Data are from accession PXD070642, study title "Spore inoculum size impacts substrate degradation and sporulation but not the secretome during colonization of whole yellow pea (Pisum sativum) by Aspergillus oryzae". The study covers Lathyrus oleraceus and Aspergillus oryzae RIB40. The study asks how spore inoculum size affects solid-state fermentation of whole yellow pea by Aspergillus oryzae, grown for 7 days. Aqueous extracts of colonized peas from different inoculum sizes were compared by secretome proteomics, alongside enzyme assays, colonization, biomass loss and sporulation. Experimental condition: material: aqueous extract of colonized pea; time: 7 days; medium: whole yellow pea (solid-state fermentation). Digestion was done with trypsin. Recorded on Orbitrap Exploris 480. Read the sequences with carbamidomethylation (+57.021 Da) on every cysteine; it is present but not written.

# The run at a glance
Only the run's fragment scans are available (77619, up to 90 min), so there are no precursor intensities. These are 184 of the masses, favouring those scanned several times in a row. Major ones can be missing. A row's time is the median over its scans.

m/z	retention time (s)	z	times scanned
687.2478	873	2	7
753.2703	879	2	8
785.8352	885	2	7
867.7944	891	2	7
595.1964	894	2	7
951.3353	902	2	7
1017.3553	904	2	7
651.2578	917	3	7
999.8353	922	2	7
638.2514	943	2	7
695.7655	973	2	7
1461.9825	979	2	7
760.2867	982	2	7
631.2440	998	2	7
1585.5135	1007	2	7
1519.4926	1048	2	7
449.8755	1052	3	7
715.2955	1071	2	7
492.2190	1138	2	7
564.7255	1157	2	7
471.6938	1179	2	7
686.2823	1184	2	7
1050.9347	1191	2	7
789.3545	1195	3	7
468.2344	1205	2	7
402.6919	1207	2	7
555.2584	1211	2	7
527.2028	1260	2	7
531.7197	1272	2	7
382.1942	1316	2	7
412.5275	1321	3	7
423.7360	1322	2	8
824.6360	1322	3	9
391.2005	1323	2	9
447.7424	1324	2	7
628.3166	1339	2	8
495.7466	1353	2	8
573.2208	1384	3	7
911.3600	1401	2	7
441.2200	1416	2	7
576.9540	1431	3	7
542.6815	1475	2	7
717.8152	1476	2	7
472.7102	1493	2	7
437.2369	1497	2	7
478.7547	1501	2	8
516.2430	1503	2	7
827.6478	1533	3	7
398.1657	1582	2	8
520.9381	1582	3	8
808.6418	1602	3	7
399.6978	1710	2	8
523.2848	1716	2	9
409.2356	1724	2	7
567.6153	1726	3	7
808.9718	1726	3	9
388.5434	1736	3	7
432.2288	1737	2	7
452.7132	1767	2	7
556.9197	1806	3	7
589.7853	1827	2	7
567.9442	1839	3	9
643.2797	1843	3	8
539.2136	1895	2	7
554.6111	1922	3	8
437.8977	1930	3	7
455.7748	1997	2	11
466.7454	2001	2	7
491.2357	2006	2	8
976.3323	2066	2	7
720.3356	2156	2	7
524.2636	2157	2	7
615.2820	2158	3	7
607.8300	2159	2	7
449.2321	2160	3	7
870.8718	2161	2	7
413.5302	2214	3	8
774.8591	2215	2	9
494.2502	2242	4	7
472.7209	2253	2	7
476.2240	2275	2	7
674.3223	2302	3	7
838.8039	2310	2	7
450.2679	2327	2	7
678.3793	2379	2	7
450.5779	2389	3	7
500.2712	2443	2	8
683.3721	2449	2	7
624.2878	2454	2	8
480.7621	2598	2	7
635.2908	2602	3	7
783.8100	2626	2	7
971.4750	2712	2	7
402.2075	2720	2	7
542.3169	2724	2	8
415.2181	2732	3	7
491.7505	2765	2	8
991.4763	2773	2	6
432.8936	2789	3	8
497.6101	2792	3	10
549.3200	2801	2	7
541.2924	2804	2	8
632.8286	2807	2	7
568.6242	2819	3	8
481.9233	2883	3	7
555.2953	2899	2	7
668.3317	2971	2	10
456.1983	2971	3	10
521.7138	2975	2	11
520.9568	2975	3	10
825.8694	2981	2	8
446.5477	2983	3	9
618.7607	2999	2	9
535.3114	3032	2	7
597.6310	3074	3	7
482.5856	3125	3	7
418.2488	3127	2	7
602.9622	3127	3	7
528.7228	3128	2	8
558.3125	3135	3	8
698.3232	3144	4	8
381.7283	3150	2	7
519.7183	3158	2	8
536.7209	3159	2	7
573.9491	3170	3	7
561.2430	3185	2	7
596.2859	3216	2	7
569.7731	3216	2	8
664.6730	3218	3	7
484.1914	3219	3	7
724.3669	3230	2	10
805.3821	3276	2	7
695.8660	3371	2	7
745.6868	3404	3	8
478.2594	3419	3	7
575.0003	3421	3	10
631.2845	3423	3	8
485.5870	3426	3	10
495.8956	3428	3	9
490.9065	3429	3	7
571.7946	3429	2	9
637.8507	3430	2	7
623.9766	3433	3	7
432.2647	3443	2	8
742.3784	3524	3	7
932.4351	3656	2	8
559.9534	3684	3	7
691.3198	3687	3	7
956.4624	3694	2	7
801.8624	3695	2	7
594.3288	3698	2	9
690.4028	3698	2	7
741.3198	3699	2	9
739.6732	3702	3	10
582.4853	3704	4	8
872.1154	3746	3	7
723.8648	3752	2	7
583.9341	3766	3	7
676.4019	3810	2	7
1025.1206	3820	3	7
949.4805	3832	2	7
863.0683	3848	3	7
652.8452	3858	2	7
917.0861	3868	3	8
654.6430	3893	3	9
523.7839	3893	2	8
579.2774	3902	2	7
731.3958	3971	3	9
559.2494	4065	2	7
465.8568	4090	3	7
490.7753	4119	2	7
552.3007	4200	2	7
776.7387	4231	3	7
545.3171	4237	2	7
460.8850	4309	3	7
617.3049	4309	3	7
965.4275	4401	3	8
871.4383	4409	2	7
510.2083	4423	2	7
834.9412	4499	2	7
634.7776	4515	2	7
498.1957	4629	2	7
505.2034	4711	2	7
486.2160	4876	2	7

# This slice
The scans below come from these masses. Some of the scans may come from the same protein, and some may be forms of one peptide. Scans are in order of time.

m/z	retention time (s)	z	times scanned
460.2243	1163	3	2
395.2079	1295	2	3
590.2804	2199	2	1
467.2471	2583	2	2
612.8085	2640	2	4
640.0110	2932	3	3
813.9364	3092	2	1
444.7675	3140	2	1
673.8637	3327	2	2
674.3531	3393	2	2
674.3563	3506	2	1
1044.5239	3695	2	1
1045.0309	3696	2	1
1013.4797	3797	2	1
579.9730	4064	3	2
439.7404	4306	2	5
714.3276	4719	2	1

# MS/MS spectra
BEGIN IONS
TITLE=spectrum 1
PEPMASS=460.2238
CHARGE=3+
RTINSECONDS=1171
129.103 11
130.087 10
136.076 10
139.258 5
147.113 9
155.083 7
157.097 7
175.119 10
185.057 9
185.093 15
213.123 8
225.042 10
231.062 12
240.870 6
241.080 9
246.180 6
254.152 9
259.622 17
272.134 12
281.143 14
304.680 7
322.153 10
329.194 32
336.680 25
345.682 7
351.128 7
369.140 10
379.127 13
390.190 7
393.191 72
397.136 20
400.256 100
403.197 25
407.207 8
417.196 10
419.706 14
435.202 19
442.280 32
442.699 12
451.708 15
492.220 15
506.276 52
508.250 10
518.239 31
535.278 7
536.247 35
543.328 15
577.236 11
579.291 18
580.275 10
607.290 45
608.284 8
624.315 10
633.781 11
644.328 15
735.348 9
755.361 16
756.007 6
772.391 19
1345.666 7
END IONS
What each peak is: 147.113 y1 | 246.180 y2 | 400.256 y4 | 644.328 y6 | 772.391 y7 | 272.134 b2 | 435.202 b3 | 536.247 b4 | 607.290 b5 | 735.348 b6 | 129.103 y1-H2O | 130.087 y1-NH3 | 755.361 y7-NH3 | 417.196 b3-H2O | 518.239 b4-H2O | 259.622 b4-H2O²⁺ | 407.207 a3 | 508.250 a4 | 579.291 a5 | 254.152 internal-PGV | 136.076 imm. Y
Rank 1: RDYTAQEDPGVK (very strong)
Source protein: Transaldolase (AO090020000520, Q2U426)

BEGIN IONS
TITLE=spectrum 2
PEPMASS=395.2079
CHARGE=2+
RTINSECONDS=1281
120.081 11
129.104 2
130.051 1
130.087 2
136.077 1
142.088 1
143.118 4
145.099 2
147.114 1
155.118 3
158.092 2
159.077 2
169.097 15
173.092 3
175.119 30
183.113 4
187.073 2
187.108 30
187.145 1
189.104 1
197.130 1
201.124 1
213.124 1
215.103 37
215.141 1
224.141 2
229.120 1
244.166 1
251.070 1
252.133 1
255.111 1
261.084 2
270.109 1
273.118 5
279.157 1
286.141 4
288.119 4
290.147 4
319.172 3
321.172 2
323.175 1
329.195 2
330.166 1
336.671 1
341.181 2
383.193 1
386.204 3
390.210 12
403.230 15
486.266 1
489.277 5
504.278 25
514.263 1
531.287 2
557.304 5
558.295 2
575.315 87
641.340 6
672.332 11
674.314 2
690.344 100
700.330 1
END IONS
What each peak is: 175.119 y1 | 290.147 y2 | 403.230 y3 | 504.278 y4 | 575.315 y5 | 690.344 y6 | 215.103 b2 | 286.141 b3 | 158.092 y1-NH3 | 273.118 y2-NH3 | 486.266 y4-H2O | 557.304 y5-H2O | 558.295 y5-NH3 | 279.157 y5-H2O²⁺ | 672.332 y6-H2O | 336.671 y6-H2O²⁺ | 187.108 a2 | 386.204 precursor-H2O²⁺ | 145.099 internal-AT-CO | 159.077 internal-DA-CO | 173.092 internal-AT | 187.073 internal-DA | 187.145 internal-TL-CO | 197.130 internal-TL-H2O | 201.124 internal-LD-CO | 215.141 internal-TL | 229.120 internal-LD | 270.109 internal-DAT-H2O | 288.119 internal-DAT | 330.166 internal-TLD
Rank 1: VDATLDR (very strong)
Source protein: Transaldolase (AO090020000520, Q2U426)

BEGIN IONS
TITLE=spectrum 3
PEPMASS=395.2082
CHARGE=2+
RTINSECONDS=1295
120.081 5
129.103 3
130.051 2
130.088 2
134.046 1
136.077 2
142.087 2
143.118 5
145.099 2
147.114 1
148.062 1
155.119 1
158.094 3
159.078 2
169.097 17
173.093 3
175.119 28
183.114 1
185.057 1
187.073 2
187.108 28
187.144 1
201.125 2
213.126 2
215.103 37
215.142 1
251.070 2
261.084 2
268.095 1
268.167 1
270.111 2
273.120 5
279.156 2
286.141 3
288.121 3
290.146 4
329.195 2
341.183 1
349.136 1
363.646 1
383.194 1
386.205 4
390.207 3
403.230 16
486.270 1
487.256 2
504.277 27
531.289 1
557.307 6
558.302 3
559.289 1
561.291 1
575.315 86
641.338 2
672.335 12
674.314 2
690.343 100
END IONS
The same precursor as scan 2 and at about the same time. Shared peaks include scan 2's b2, b3, y1, y2, y3, y4, y5 and y6.
What each peak is: 175.119 y1 | 290.146 y2 | 403.230 y3 | 504.277 y4 | 575.315 y5 | 690.343 y6 | 215.103 b2 | 286.141 b3 | 158.094 y1-NH3 | 273.120 y2-NH3 | 486.270 y4-H2O | 487.256 y4-NH3 | 557.307 y5-H2O | 279.156 y5-H2O²⁺ | 672.335 y6-H2O | 187.108 a2 | 386.205 precursor-H2O²⁺ | 145.099 internal-AT-CO | 159.078 internal-DA-CO | 173.093 internal-AT | 187.073 internal-DA | 270.111 internal-DAT-H2O | 288.121 internal-DAT
Rank 1: VDATLDR (very strong)
Source protein: Transaldolase (AO090020000520, Q2U426)

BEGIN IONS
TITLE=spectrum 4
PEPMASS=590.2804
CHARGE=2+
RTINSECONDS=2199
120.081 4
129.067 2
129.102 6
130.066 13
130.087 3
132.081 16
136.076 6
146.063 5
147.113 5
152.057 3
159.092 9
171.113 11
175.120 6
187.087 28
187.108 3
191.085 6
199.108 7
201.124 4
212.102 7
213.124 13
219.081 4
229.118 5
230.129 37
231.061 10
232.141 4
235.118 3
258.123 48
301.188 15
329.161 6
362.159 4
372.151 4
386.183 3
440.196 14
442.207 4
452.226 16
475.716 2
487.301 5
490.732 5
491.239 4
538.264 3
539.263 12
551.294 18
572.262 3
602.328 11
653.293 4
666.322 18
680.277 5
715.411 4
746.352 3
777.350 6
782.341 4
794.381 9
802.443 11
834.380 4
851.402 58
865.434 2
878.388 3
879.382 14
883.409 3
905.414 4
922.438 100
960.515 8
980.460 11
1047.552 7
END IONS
What each peak is: 175.120 y1 | 232.141 y2 | 452.226 y4 | 551.294 y5 | 666.322 y6 | 794.381 y7 | 851.402 y8 | 922.438 y9 | 258.123 b2 | 329.161 b3 | 386.183 b4 | 777.350 y7-NH3 | 834.380 y8-NH3 | 905.414 y9-NH3 | 230.129 a2 | 129.067 internal-AG | 372.151 internal-AGQD | 136.076 imm. Y | 159.092 imm. W
Rank 1: AWAGQDVGYGR (very strong)
Source protein: Probable exopolygalacturonase B (pgxB, Q2TW03)

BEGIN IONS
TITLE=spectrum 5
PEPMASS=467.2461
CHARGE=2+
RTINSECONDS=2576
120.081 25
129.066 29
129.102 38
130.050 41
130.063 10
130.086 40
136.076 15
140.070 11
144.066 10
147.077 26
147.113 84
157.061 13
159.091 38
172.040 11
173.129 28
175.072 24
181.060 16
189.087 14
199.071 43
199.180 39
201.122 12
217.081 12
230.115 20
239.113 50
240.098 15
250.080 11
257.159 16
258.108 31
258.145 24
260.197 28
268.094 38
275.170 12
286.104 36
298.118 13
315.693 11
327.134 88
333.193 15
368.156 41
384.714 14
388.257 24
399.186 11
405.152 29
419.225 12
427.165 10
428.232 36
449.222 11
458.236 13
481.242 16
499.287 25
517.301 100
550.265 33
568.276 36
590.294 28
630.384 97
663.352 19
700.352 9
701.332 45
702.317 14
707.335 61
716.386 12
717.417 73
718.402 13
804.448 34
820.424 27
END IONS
What each peak is: 147.113 y1 | 260.197 y2 | 388.257 y3 | 517.301 y4 | 630.384 y5 | 315.693 y5²⁺ | 717.417 y6 | 804.448 y7 | 130.050 b1 | 217.081 b2 | 129.102 y1-H2O | 130.086 y1-NH3 | 499.287 y4-H2O | 199.071 b2-H2O | 286.104 b3-H2O | 399.186 b4-H2O | 189.087 a2
Rank 1: [Acetyl]-SSSLEQLK (very strong)
Source protein: Transaldolase (AO090020000520, Q2U426)
Further peaks fit a co-eluting peptide: THELSLQEWQK (3+), giving 239.113 b2 | 275.170 y2 | 368.156 b3 | 481.242 b4 | 568.276 b5 | 590.294 y4

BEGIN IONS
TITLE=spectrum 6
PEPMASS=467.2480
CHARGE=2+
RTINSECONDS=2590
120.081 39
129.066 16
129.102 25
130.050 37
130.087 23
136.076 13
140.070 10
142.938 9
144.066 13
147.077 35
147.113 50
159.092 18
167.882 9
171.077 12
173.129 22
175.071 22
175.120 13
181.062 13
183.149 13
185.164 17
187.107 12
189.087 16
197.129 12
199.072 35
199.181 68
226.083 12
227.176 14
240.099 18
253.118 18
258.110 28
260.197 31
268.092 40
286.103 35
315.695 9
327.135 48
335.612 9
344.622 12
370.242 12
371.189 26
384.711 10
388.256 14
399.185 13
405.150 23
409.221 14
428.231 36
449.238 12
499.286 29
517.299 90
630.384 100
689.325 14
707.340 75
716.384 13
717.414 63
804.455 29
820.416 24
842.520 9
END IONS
The same precursor as scan 5 and at about the same time. Recurring here: scan 5's y1, y2, y3, y4, y5, y5²⁺, y6 and y7.
What each peak is: 147.113 y1 | 260.197 y2 | 388.256 y3 | 517.299 y4 | 630.384 y5 | 315.695 y5²⁺ | 717.414 y6 | 804.455 y7 | 130.050 b1 | 129.102 y1-H2O | 130.087 y1-NH3 | 499.286 y4-H2O | 199.072 b2-H2O | 286.103 b3-H2O | 399.185 b4-H2O | 189.087 a2
Rank 1: [Acetyl]-SSSLEQLK (very strong)
Source protein: Transaldolase (AO090020000520, Q2U426)

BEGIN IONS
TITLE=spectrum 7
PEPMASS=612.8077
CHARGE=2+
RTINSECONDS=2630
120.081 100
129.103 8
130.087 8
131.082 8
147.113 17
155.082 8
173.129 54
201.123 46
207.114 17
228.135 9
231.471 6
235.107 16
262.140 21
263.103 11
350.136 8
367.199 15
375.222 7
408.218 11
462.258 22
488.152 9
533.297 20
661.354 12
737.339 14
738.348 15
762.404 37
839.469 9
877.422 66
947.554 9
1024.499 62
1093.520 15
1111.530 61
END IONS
What each peak is: 147.113 y1 | 262.140 y2 | 375.222 y3 | 462.258 y4 | 533.297 y5 | 661.354 y6 | 762.404 y7 | 877.422 y8 | 1024.499 y9 | 1111.530 y10 | 201.123 b2 | 129.103 y1-H2O | 130.087 y1-NH3 | 1093.520 y10-H2O | 173.129 a2 | 207.114 internal-SF-CO | 235.107 internal-SF | 263.103 internal-FD | 350.136 internal-SFD | 120.081 imm. F
Rank 1: LSFDTQASIDK (very strong)
Source protein: Transaldolase (AO090020000520, Q2U426)

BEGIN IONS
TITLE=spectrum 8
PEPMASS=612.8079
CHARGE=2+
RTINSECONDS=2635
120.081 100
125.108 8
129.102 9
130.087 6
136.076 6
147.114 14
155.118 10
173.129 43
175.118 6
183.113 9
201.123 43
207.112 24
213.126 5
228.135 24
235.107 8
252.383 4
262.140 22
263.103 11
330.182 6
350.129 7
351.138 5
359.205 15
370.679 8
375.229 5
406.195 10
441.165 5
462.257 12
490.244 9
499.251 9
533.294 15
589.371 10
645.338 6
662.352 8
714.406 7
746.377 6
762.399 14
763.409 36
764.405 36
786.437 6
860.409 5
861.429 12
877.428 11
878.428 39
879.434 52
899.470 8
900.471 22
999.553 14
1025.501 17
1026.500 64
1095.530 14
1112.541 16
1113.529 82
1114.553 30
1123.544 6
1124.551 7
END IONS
The same precursor as scan 7 and at about the same time. The peaks in common include scan 7's b2, y1, y2, y3, y4, y5, y7 and y8.
What each peak is: 147.114 y1 | 262.140 y2 | 375.229 y3 | 462.257 y4 | 533.294 y5 | 762.399 y7 | 877.428 y8 | 201.123 b2 | 129.102 y1-H2O | 130.087 y1-NH3 | 860.409 y8-NH3 | 183.113 b2-H2O | 330.182 b3-H2O | 173.129 a2 | 120.081 imm. F
Rank 1: LSFDTQASIDK (very strong)
Source protein: Transaldolase (AO090020000520, Q2U426)

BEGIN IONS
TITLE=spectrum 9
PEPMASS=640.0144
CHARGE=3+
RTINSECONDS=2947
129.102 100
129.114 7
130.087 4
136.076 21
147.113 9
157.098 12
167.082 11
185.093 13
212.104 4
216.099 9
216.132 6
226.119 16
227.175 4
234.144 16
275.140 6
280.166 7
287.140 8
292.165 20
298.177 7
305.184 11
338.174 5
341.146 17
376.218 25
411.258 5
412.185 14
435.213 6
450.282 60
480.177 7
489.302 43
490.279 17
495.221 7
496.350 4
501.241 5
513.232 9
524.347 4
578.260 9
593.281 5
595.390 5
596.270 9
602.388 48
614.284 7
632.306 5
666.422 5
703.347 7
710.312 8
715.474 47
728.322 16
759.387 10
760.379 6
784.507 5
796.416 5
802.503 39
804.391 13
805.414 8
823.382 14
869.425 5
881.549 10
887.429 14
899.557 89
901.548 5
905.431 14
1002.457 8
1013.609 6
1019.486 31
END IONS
What each peak is: 147.113 y1 | 234.144 y2 | 305.184 y3 | 376.218 y4 | 489.302 y5 | 602.388 y6 | 715.474 y7 | 802.503 y8 | 899.557 y9 | 450.282 y9²⁺ | 1013.609 y10 | 292.165 b2 | 632.306 b5 | 703.347 b6 | 804.391 b7 | 905.431 b8 | 1019.486 b9 | 129.102 y1-H2O | 130.087 y1-NH3 | 216.132 y2-H2O | 784.507 y8-H2O | 881.549 y9-H2O | 805.414 y16-NH3²⁺ | 275.140 b2-NH3 | 614.284 b5-H2O | 887.429 b8-H2O | 1002.457 b9-NH3 | 501.241 b9-H2O²⁺ | 593.281 b11-H2O²⁺ | 157.098 internal-PS-CO | 167.082 internal-PS-H2O | 185.093 internal-PS | 212.104 internal-NP | 216.099 internal-TN | 226.119 internal-PQ | 227.175 internal-LI | 280.166 internal-PSL-H2O | 298.177 internal-PSL | 341.146 internal-PQD | 411.258 internal-PSLI | 412.185 internal-PQDA | 513.232 internal-PQDAT | 524.347 internal-PSLIL | 136.076 imm. Y
Rank 1: YKPQDATTNPSLILAASK (very strong)
Source protein: Transaldolase (AO090020000520, Q2U426)

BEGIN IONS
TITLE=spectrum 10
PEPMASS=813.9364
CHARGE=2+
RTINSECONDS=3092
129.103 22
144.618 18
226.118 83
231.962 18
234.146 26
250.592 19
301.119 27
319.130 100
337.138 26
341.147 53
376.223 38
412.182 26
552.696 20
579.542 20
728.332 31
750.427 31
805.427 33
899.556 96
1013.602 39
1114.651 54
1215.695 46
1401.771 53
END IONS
Relative to scan 9, this peptide measures about 291.16 Da lighter. The peaks in common include scan 9's y2, y4, y9 and y10. Moved by the same mass: scan 9's b5 to 341.147 (b3 here), b6 to 412.182 (b4 here), b9 to 728.332 (b7 here).
What each peak is: 234.146 y2 | 376.223 y4 | 899.556 y9 | 1013.602 y10 | 1114.651 y11 | 1215.695 y12 | 1401.771 y14 | 226.118 b2 | 341.147 b3 | 412.182 b4 | 728.332 b7 | 129.103 y1-H2O | 805.427 precursor-NH3²⁺
Rank 1: PQDATTNPSLILAASK (very strong)
Source protein: Transaldolase (AO090020000520, Q2U426)

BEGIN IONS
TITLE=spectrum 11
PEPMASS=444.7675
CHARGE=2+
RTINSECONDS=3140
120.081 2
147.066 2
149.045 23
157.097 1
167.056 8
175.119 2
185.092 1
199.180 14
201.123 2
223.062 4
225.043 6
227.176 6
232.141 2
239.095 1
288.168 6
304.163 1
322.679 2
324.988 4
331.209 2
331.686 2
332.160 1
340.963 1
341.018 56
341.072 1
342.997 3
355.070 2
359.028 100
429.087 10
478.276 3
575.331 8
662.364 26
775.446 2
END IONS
What each peak is: 175.119 y1 | 232.141 y2 | 331.209 y3 | 478.276 y4 | 575.331 y5 | 288.168 y5²⁺ | 662.364 y6 | 331.686 y6²⁺ | 775.446 y7 | 227.176 b2 | 322.679 y6-H2O²⁺ | 199.180 a2 | 304.163 internal-FVG | 332.160 internal-SPF | 120.081 imm. F
Rank 1: LISPFVGR (very strong)
Source protein: Transaldolase (AO090020000520, Q2U426)

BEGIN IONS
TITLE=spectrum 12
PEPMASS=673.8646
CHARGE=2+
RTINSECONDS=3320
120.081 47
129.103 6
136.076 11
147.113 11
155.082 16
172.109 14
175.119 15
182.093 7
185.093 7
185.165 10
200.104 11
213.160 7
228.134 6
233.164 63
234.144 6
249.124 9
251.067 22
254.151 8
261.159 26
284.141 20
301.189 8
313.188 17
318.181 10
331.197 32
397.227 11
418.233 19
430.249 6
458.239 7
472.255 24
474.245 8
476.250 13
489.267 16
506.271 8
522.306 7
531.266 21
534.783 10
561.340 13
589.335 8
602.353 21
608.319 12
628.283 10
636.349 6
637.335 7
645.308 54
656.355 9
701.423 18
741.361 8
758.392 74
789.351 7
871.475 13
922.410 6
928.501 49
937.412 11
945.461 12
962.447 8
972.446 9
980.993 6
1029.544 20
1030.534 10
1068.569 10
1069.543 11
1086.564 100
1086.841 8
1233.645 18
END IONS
What each peak is: 175.119 y1 | 474.245 y4 | 531.266 y5 | 645.308 y6 | 758.392 y7 | 871.475 y8 | 928.501 y9 | 1029.544 y10 | 1086.564 y11 | 1233.645 y12 | 261.159 b2 | 318.181 b3 | 476.250 b5 | 589.335 b6 | 628.283 y6-NH3 | 741.361 y7-NH3 | 506.271 y10-H2O²⁺ | 1068.569 y11-H2O | 1069.543 y11-NH3 | 534.783 y11-H2O²⁺ | 608.319 y12-H2O²⁺ | 458.239 b5-H2O | 233.164 a2 | 561.340 a6 | 228.134 internal-LN | 120.081 imm. F
Rank 1: IFGTGLLNGNGQR (very strong)
Source protein: Probable exopolygalacturonase B (pgxB, Q2TW03)

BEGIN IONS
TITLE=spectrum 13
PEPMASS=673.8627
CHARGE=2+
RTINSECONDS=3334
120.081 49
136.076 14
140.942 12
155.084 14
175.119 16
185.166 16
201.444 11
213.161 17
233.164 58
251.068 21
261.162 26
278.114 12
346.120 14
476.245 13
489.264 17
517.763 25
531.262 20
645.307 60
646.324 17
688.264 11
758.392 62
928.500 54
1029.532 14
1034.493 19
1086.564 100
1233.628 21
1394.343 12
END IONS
The same precursor as scan 12 and at about the same time. Shared peaks include scan 12's y1, y5, y6, y7, y9, y10, y11 and y12.
What each peak is: 175.119 y1 | 531.262 y5 | 645.307 y6 | 758.392 y7 | 928.500 y9 | 1029.532 y10 | 1086.564 y11 | 1233.628 y12 | 261.162 b2 | 476.245 b5 | 233.164 a2 | 120.081 imm. F
Rank 1: IFGTGLLNGNGQR (very strong)
Source protein: Probable exopolygalacturonase B (pgxB, Q2TW03)

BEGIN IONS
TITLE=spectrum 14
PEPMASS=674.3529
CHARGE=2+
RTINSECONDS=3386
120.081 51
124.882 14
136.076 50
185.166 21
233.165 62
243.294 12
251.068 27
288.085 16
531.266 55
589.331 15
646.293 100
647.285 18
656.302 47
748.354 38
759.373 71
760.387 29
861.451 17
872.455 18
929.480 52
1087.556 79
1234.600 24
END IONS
Compared with scan 12, this peptide measures about 0.98 Da heavier. The peaks in common include that scan's b6 and y5. Moved by the same mass: that scan's y6 to 646.293, y7 to 759.373, y8 to 872.455, y9 to 929.480, y11 to 1087.556.
What each peak is: 531.266 y5 | 646.293 y6 | 759.373 y7 | 872.455 y8 | 929.480 y9 | 1087.556 y11 | 1234.600 y12 | 589.331 b6 | 233.165 a2 | 120.081 imm. F
Rank 1: IFGTGLLN[Deamidated]GNGQR (strong)
Source protein: Probable exopolygalacturonase B (pgxB, Q2TW03)

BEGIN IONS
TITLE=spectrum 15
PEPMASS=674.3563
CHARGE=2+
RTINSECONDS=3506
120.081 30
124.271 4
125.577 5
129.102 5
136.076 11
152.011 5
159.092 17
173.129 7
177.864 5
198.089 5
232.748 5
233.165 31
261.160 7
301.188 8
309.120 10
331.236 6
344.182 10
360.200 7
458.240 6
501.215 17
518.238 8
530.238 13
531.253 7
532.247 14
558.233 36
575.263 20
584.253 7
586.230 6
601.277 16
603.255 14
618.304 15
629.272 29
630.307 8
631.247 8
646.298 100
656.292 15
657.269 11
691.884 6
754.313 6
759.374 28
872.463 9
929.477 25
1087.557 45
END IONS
The same precursor as scan 14, but 2 min later. A modification may sit on another residue here, which would move the fragments between the two sites. The peaks in common include that scan's y6, y7, y8, y9 and y11.
What each peak is: 360.200 y3 | 532.247 y5 | 646.298 y6 | 759.374 y7 | 872.463 y8 | 929.477 y9 | 1087.557 y11 | 261.160 b2 | 629.272 y6-NH3 | 458.240 b5-H2O | 233.165 a2 | 120.081 imm. F
Rank 1: IFGTGLLNGN[Deamidated]GQR (strong)
Source protein: Probable exopolygalacturonase B (pgxB, Q2TW03)

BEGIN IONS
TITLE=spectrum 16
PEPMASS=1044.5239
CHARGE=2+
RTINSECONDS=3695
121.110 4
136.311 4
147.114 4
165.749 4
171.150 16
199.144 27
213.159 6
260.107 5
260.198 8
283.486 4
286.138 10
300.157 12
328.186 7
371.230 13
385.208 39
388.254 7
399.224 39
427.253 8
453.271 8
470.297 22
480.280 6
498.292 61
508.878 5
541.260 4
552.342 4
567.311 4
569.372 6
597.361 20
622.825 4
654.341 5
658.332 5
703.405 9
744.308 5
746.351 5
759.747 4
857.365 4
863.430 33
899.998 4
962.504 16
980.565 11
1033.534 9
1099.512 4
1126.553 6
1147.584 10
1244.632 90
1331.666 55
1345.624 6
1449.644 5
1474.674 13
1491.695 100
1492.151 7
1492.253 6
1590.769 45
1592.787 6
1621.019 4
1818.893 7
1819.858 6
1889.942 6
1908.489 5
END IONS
What each peak is: 147.114 y1 | 260.198 y2 | 388.254 y3 | 703.405 y6 | 863.430 y7 | 962.504 y8 | 1033.534 y9 | 1147.584 y10 | 1244.632 y11 | 622.825 y11²⁺ | 1331.666 y12 | 1491.695 y13 | 746.351 y13²⁺ | 1590.769 y14 | 1818.893 y16 | 1889.942 y17 | 199.144 b2 | 385.208 b4 | 498.292 b5 | 597.361 b6 | 1126.553 b11 | 371.230 y3-NH3 | 1474.674 y13-NH3 | 480.280 b5-H2O | 171.150 a2 | 470.297 a5 | 213.159 internal-LV | 260.107 internal-VC | 286.138 internal-VAD | 300.157 internal-ADL | 328.186 internal-DLV | 399.224 internal-VADL
Rank 1: VVADLVCSPNAVCSDIQLK (very strong)
Source protein: Probable exopolygalacturonase B (pgxB, Q2TW03)

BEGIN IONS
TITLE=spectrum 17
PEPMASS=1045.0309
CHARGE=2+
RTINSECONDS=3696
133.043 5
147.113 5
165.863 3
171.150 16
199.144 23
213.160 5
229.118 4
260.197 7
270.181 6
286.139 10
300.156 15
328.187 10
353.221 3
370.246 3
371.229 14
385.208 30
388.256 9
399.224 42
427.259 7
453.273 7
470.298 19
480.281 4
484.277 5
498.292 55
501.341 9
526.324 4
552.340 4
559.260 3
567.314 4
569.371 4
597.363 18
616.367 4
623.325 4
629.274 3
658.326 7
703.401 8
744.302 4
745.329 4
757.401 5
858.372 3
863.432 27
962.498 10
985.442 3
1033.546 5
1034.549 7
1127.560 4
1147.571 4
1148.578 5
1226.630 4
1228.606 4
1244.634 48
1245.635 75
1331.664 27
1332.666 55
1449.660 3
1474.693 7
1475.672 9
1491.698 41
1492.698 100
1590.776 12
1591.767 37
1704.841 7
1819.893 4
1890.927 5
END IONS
What each peak is: 147.113 y1 | 260.197 y2 | 388.256 y3 | 501.341 y4 | 616.367 y5 | 703.401 y6 | 863.432 y7 | 962.498 y8 | 1033.546 y9 | 1147.571 y10 | 1244.634 y11 | 1331.664 y12 | 1491.698 y13 | 1590.776 y14 | 199.144 b2 | 270.181 b3 | 385.208 b4 | 498.292 b5 | 597.363 b6 | 757.401 b7 | 370.246 y3-H2O | 371.229 y3-NH3 | 1226.630 y11-H2O | 480.281 b5-H2O | 171.150 a2 | 470.298 a5 | 569.371 a6 | 213.160 internal-LV | 229.118 internal-DL | 286.139 internal-VAD | 300.156 internal-ADL | 328.187 internal-DLV | 399.224 internal-VADL | 629.274 internal-PNAVCS | 133.043 imm. C(cam) | 1034.549 y9 M+1 | 1148.578 y10 M+1 | 1245.635 y11 M+1 | 1332.666 y12 M+1 | 1492.698 y13 M+1 | 1591.767 y14 M+1
Rank 1: VVADLVCSPNAVCSDIQLK at M+1 (strong)
Source protein: Probable exopolygalacturonase B (pgxB, Q2TW03)

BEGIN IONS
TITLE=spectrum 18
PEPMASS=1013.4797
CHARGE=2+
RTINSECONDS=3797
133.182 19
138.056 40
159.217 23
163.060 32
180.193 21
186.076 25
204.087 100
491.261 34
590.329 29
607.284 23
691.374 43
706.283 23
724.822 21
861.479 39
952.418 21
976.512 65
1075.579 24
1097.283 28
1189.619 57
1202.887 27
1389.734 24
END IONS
What each peak is: 491.261 y4 | 590.329 y5 | 691.374 y6 | 861.479 y8 | 976.512 y9 | 1075.579 y10 | 1189.619 y11 | 1389.734 y13
Rank 1: NSDGFDSLNVDGLTVTNTR at M+1 (strong)
Source protein: Probable exopolygalacturonase B (pgxB, Q2TW03)

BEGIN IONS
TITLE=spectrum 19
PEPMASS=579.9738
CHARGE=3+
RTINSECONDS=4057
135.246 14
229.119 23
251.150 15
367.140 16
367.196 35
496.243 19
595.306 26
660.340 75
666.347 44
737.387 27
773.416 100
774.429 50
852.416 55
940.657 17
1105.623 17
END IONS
What each peak is: 367.196 y3 | 496.243 y4 | 595.306 y5 | 666.347 y6 | 737.387 y7 | 852.416 y8 | 660.340 b6 | 773.416 b7 | 229.119 internal-ID
Rank 1: KPEYAALIDAAVEYGK (very strong)
Source protein: Transaldolase (AO090020000520, Q2U426)

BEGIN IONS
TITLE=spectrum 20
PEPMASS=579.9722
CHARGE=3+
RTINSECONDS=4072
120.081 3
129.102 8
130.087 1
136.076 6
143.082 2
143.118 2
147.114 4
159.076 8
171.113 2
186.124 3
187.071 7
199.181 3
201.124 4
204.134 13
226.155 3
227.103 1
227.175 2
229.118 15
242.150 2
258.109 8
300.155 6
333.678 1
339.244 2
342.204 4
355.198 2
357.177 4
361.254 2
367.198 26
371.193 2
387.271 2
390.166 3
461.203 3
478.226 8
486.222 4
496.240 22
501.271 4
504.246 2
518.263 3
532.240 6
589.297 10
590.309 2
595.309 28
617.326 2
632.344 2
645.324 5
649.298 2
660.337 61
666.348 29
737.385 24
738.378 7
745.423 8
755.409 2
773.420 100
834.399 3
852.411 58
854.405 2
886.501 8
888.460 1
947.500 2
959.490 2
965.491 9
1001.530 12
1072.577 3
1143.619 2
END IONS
Same precursor as scan 19 and at about the same time. The peaks in common include scan 19's b6, b7, y3, y4, y5, y6, y7 and y8.
What each peak is: 147.114 y1 | 204.134 y2 | 367.198 y3 | 496.240 y4 | 595.309 y5 | 666.348 y6 | 333.678 y6²⁺ | 737.385 y7 | 852.411 y8 | 965.491 y9 | 226.155 b2 | 355.198 b3 | 518.263 b4 | 589.297 b5 | 660.337 b6 | 773.420 b7 | 886.501 b8 | 1001.530 b9 | 501.271 b9²⁺ | 1072.577 b10 | 1143.619 b11 | 129.102 y1-H2O | 130.087 y1-NH3 | 186.124 y2-H2O | 478.226 y4-H2O | 834.399 y8-H2O | 755.409 b7-H2O | 632.344 a6 | 745.423 a7 | 143.082 internal-AA | 143.118 internal-AV-CO | 159.076 internal-DA-CO | 171.113 internal-AV | 187.071 internal-DA | 199.181 internal-LI-CO | 201.124 internal-ID-CO | 227.103 internal-PE | 227.175 internal-LI | 229.118 internal-ID | 242.150 internal-AAV | 258.109 internal-DAA | 300.155 internal-IDA | 342.204 internal-LID | 357.177 internal-DAAV | 371.193 internal-IDAA | 390.166 internal-PEY | 461.203 internal-PEYA | 532.240 internal-PEYAA | 645.324 internal-PEYAAL | 136.076 imm. Y
Rank 1: KPEYAALIDAAVEYGK (very strong)
Source protein: Transaldolase (AO090020000520, Q2U426)

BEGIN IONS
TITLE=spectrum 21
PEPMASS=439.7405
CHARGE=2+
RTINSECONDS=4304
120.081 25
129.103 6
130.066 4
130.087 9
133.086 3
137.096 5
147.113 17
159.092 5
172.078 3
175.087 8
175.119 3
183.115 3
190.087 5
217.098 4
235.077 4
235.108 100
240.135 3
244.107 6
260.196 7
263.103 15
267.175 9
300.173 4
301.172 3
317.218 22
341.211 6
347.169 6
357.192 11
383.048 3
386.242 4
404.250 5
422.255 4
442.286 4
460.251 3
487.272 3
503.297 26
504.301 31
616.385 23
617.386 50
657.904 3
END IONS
What each peak is: 147.113 y1 | 260.196 y2 | 317.218 y3 | 503.297 y4 | 616.385 y5 | 263.103 b2 | 129.103 y1-H2O | 130.087 y1-NH3 | 235.108 a2 | 244.107 internal-WG | 300.173 internal-LW | 357.192 internal-LWG | 120.081 imm. F | 159.092 imm. W
Rank 1: DFLWGIK (very strong)
Source protein: Probable exopolygalacturonase B (pgxB, Q2TW03)

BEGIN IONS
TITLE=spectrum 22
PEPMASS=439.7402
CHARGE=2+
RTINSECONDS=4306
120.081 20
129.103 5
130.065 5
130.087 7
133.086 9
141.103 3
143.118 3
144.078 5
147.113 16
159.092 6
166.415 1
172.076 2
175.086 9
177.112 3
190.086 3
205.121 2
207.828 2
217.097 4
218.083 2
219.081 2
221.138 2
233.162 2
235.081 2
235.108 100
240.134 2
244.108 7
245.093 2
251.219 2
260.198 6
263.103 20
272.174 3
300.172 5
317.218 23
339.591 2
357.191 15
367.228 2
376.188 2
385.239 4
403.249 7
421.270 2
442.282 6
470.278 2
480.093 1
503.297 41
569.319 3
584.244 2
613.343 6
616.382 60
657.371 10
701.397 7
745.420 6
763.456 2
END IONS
The same precursor as scan 21 and at about the same time. The peaks in common include that scan's b2, y1, y2, y3, y4 and y5.
What each peak is: 147.113 y1 | 260.198 y2 | 317.218 y3 | 503.297 y4 | 616.382 y5 | 763.456 y6 | 263.103 b2 | 376.188 b3 | 129.103 y1-H2O | 130.087 y1-NH3 | 245.093 b2-H2O | 235.108 a2 | 244.108 internal-WG | 272.174 internal-LW-CO | 300.172 internal-LW | 357.191 internal-LWG | 470.278 internal-LWGI | 120.081 imm. F | 159.092 imm. W
Rank 1: DFLWGIK (very strong)
Source protein: Probable exopolygalacturonase B (pgxB, Q2TW03)

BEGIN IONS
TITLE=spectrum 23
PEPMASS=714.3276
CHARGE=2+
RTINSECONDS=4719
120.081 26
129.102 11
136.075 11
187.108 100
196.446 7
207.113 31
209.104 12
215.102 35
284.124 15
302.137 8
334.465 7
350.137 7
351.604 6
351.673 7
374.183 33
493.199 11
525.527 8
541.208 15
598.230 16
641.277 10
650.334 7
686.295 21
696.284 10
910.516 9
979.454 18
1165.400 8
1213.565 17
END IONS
What each peak is: 374.183 y3 | 650.334 y5 | 979.454 y8 | 1213.565 y10 | 215.102 b2 | 302.137 b3 | 284.124 b3-H2O | 187.108 a2 | 209.104 internal-HA | 350.137 internal-SFD | 120.081 imm. F | 136.075 imm. Y
Rank 1: DVSFDDVYIHAF (strong)
Source protein: Probable exopolygalacturonase B (pgxB, Q2TW03)

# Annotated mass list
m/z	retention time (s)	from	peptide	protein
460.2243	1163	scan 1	RDYTAQEDPGVK	Transaldolase (Q2U426)
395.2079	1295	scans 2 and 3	VDATLDR	Transaldolase (Q2U426)
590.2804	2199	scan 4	AWAGQDVGYGR	pgxB
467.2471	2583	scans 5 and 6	[Acetyl]-SSSLEQLK	Transaldolase (Q2U426)
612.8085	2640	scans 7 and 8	LSFDTQASIDK	Transaldolase (Q2U426)
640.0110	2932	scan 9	YKPQDATTNPSLILAASK	Transaldolase (Q2U426)
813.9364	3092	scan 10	PQDATTNPSLILAASK	Transaldolase (Q2U426)
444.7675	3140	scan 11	LISPFVGR	Transaldolase (Q2U426)
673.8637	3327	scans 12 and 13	IFGTGLLNGNGQR	pgxB
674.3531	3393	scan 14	IFGTGLLN[Deamidated]GNGQR	pgxB
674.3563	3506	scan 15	IFGTGLLNGN[Deamidated]GQR	pgxB
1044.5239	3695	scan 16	VVADLVCSPNAVCSDIQLK	pgxB
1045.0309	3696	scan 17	VVADLVCSPNAVCSDIQLK at M+1	pgxB
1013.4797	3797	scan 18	NSDGFDSLNVDGLTVTNTR at M+1	pgxB
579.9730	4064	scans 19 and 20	KPEYAALIDAAVEYGK	Transaldolase (Q2U426)
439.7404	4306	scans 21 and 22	DFLWGIK	pgxB
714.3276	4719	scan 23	DVSFDDVYIHAF	pgxB

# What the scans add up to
- Scans 1, 2, 3, 5, 6, 7, 8, 9, 10, 11, 19 and 20: 8 peptides of Transaldolase (AO090020000520, Q2U426). These scans cover residues 2-9, 36-69, 79-85, 110-120, 184-191 and 202-213 of its 332 residues.
- Scans 4, 12, 13, 14, 15, 16, 17, 18, 21, 22 and 23: 6 peptides of Probable exopolygalacturonase B (pgxB, Q2TW03). These scans cover residues 67-73, 145-157, 210-221, 231-249, 315-325 and 385-403 of its 435 residues.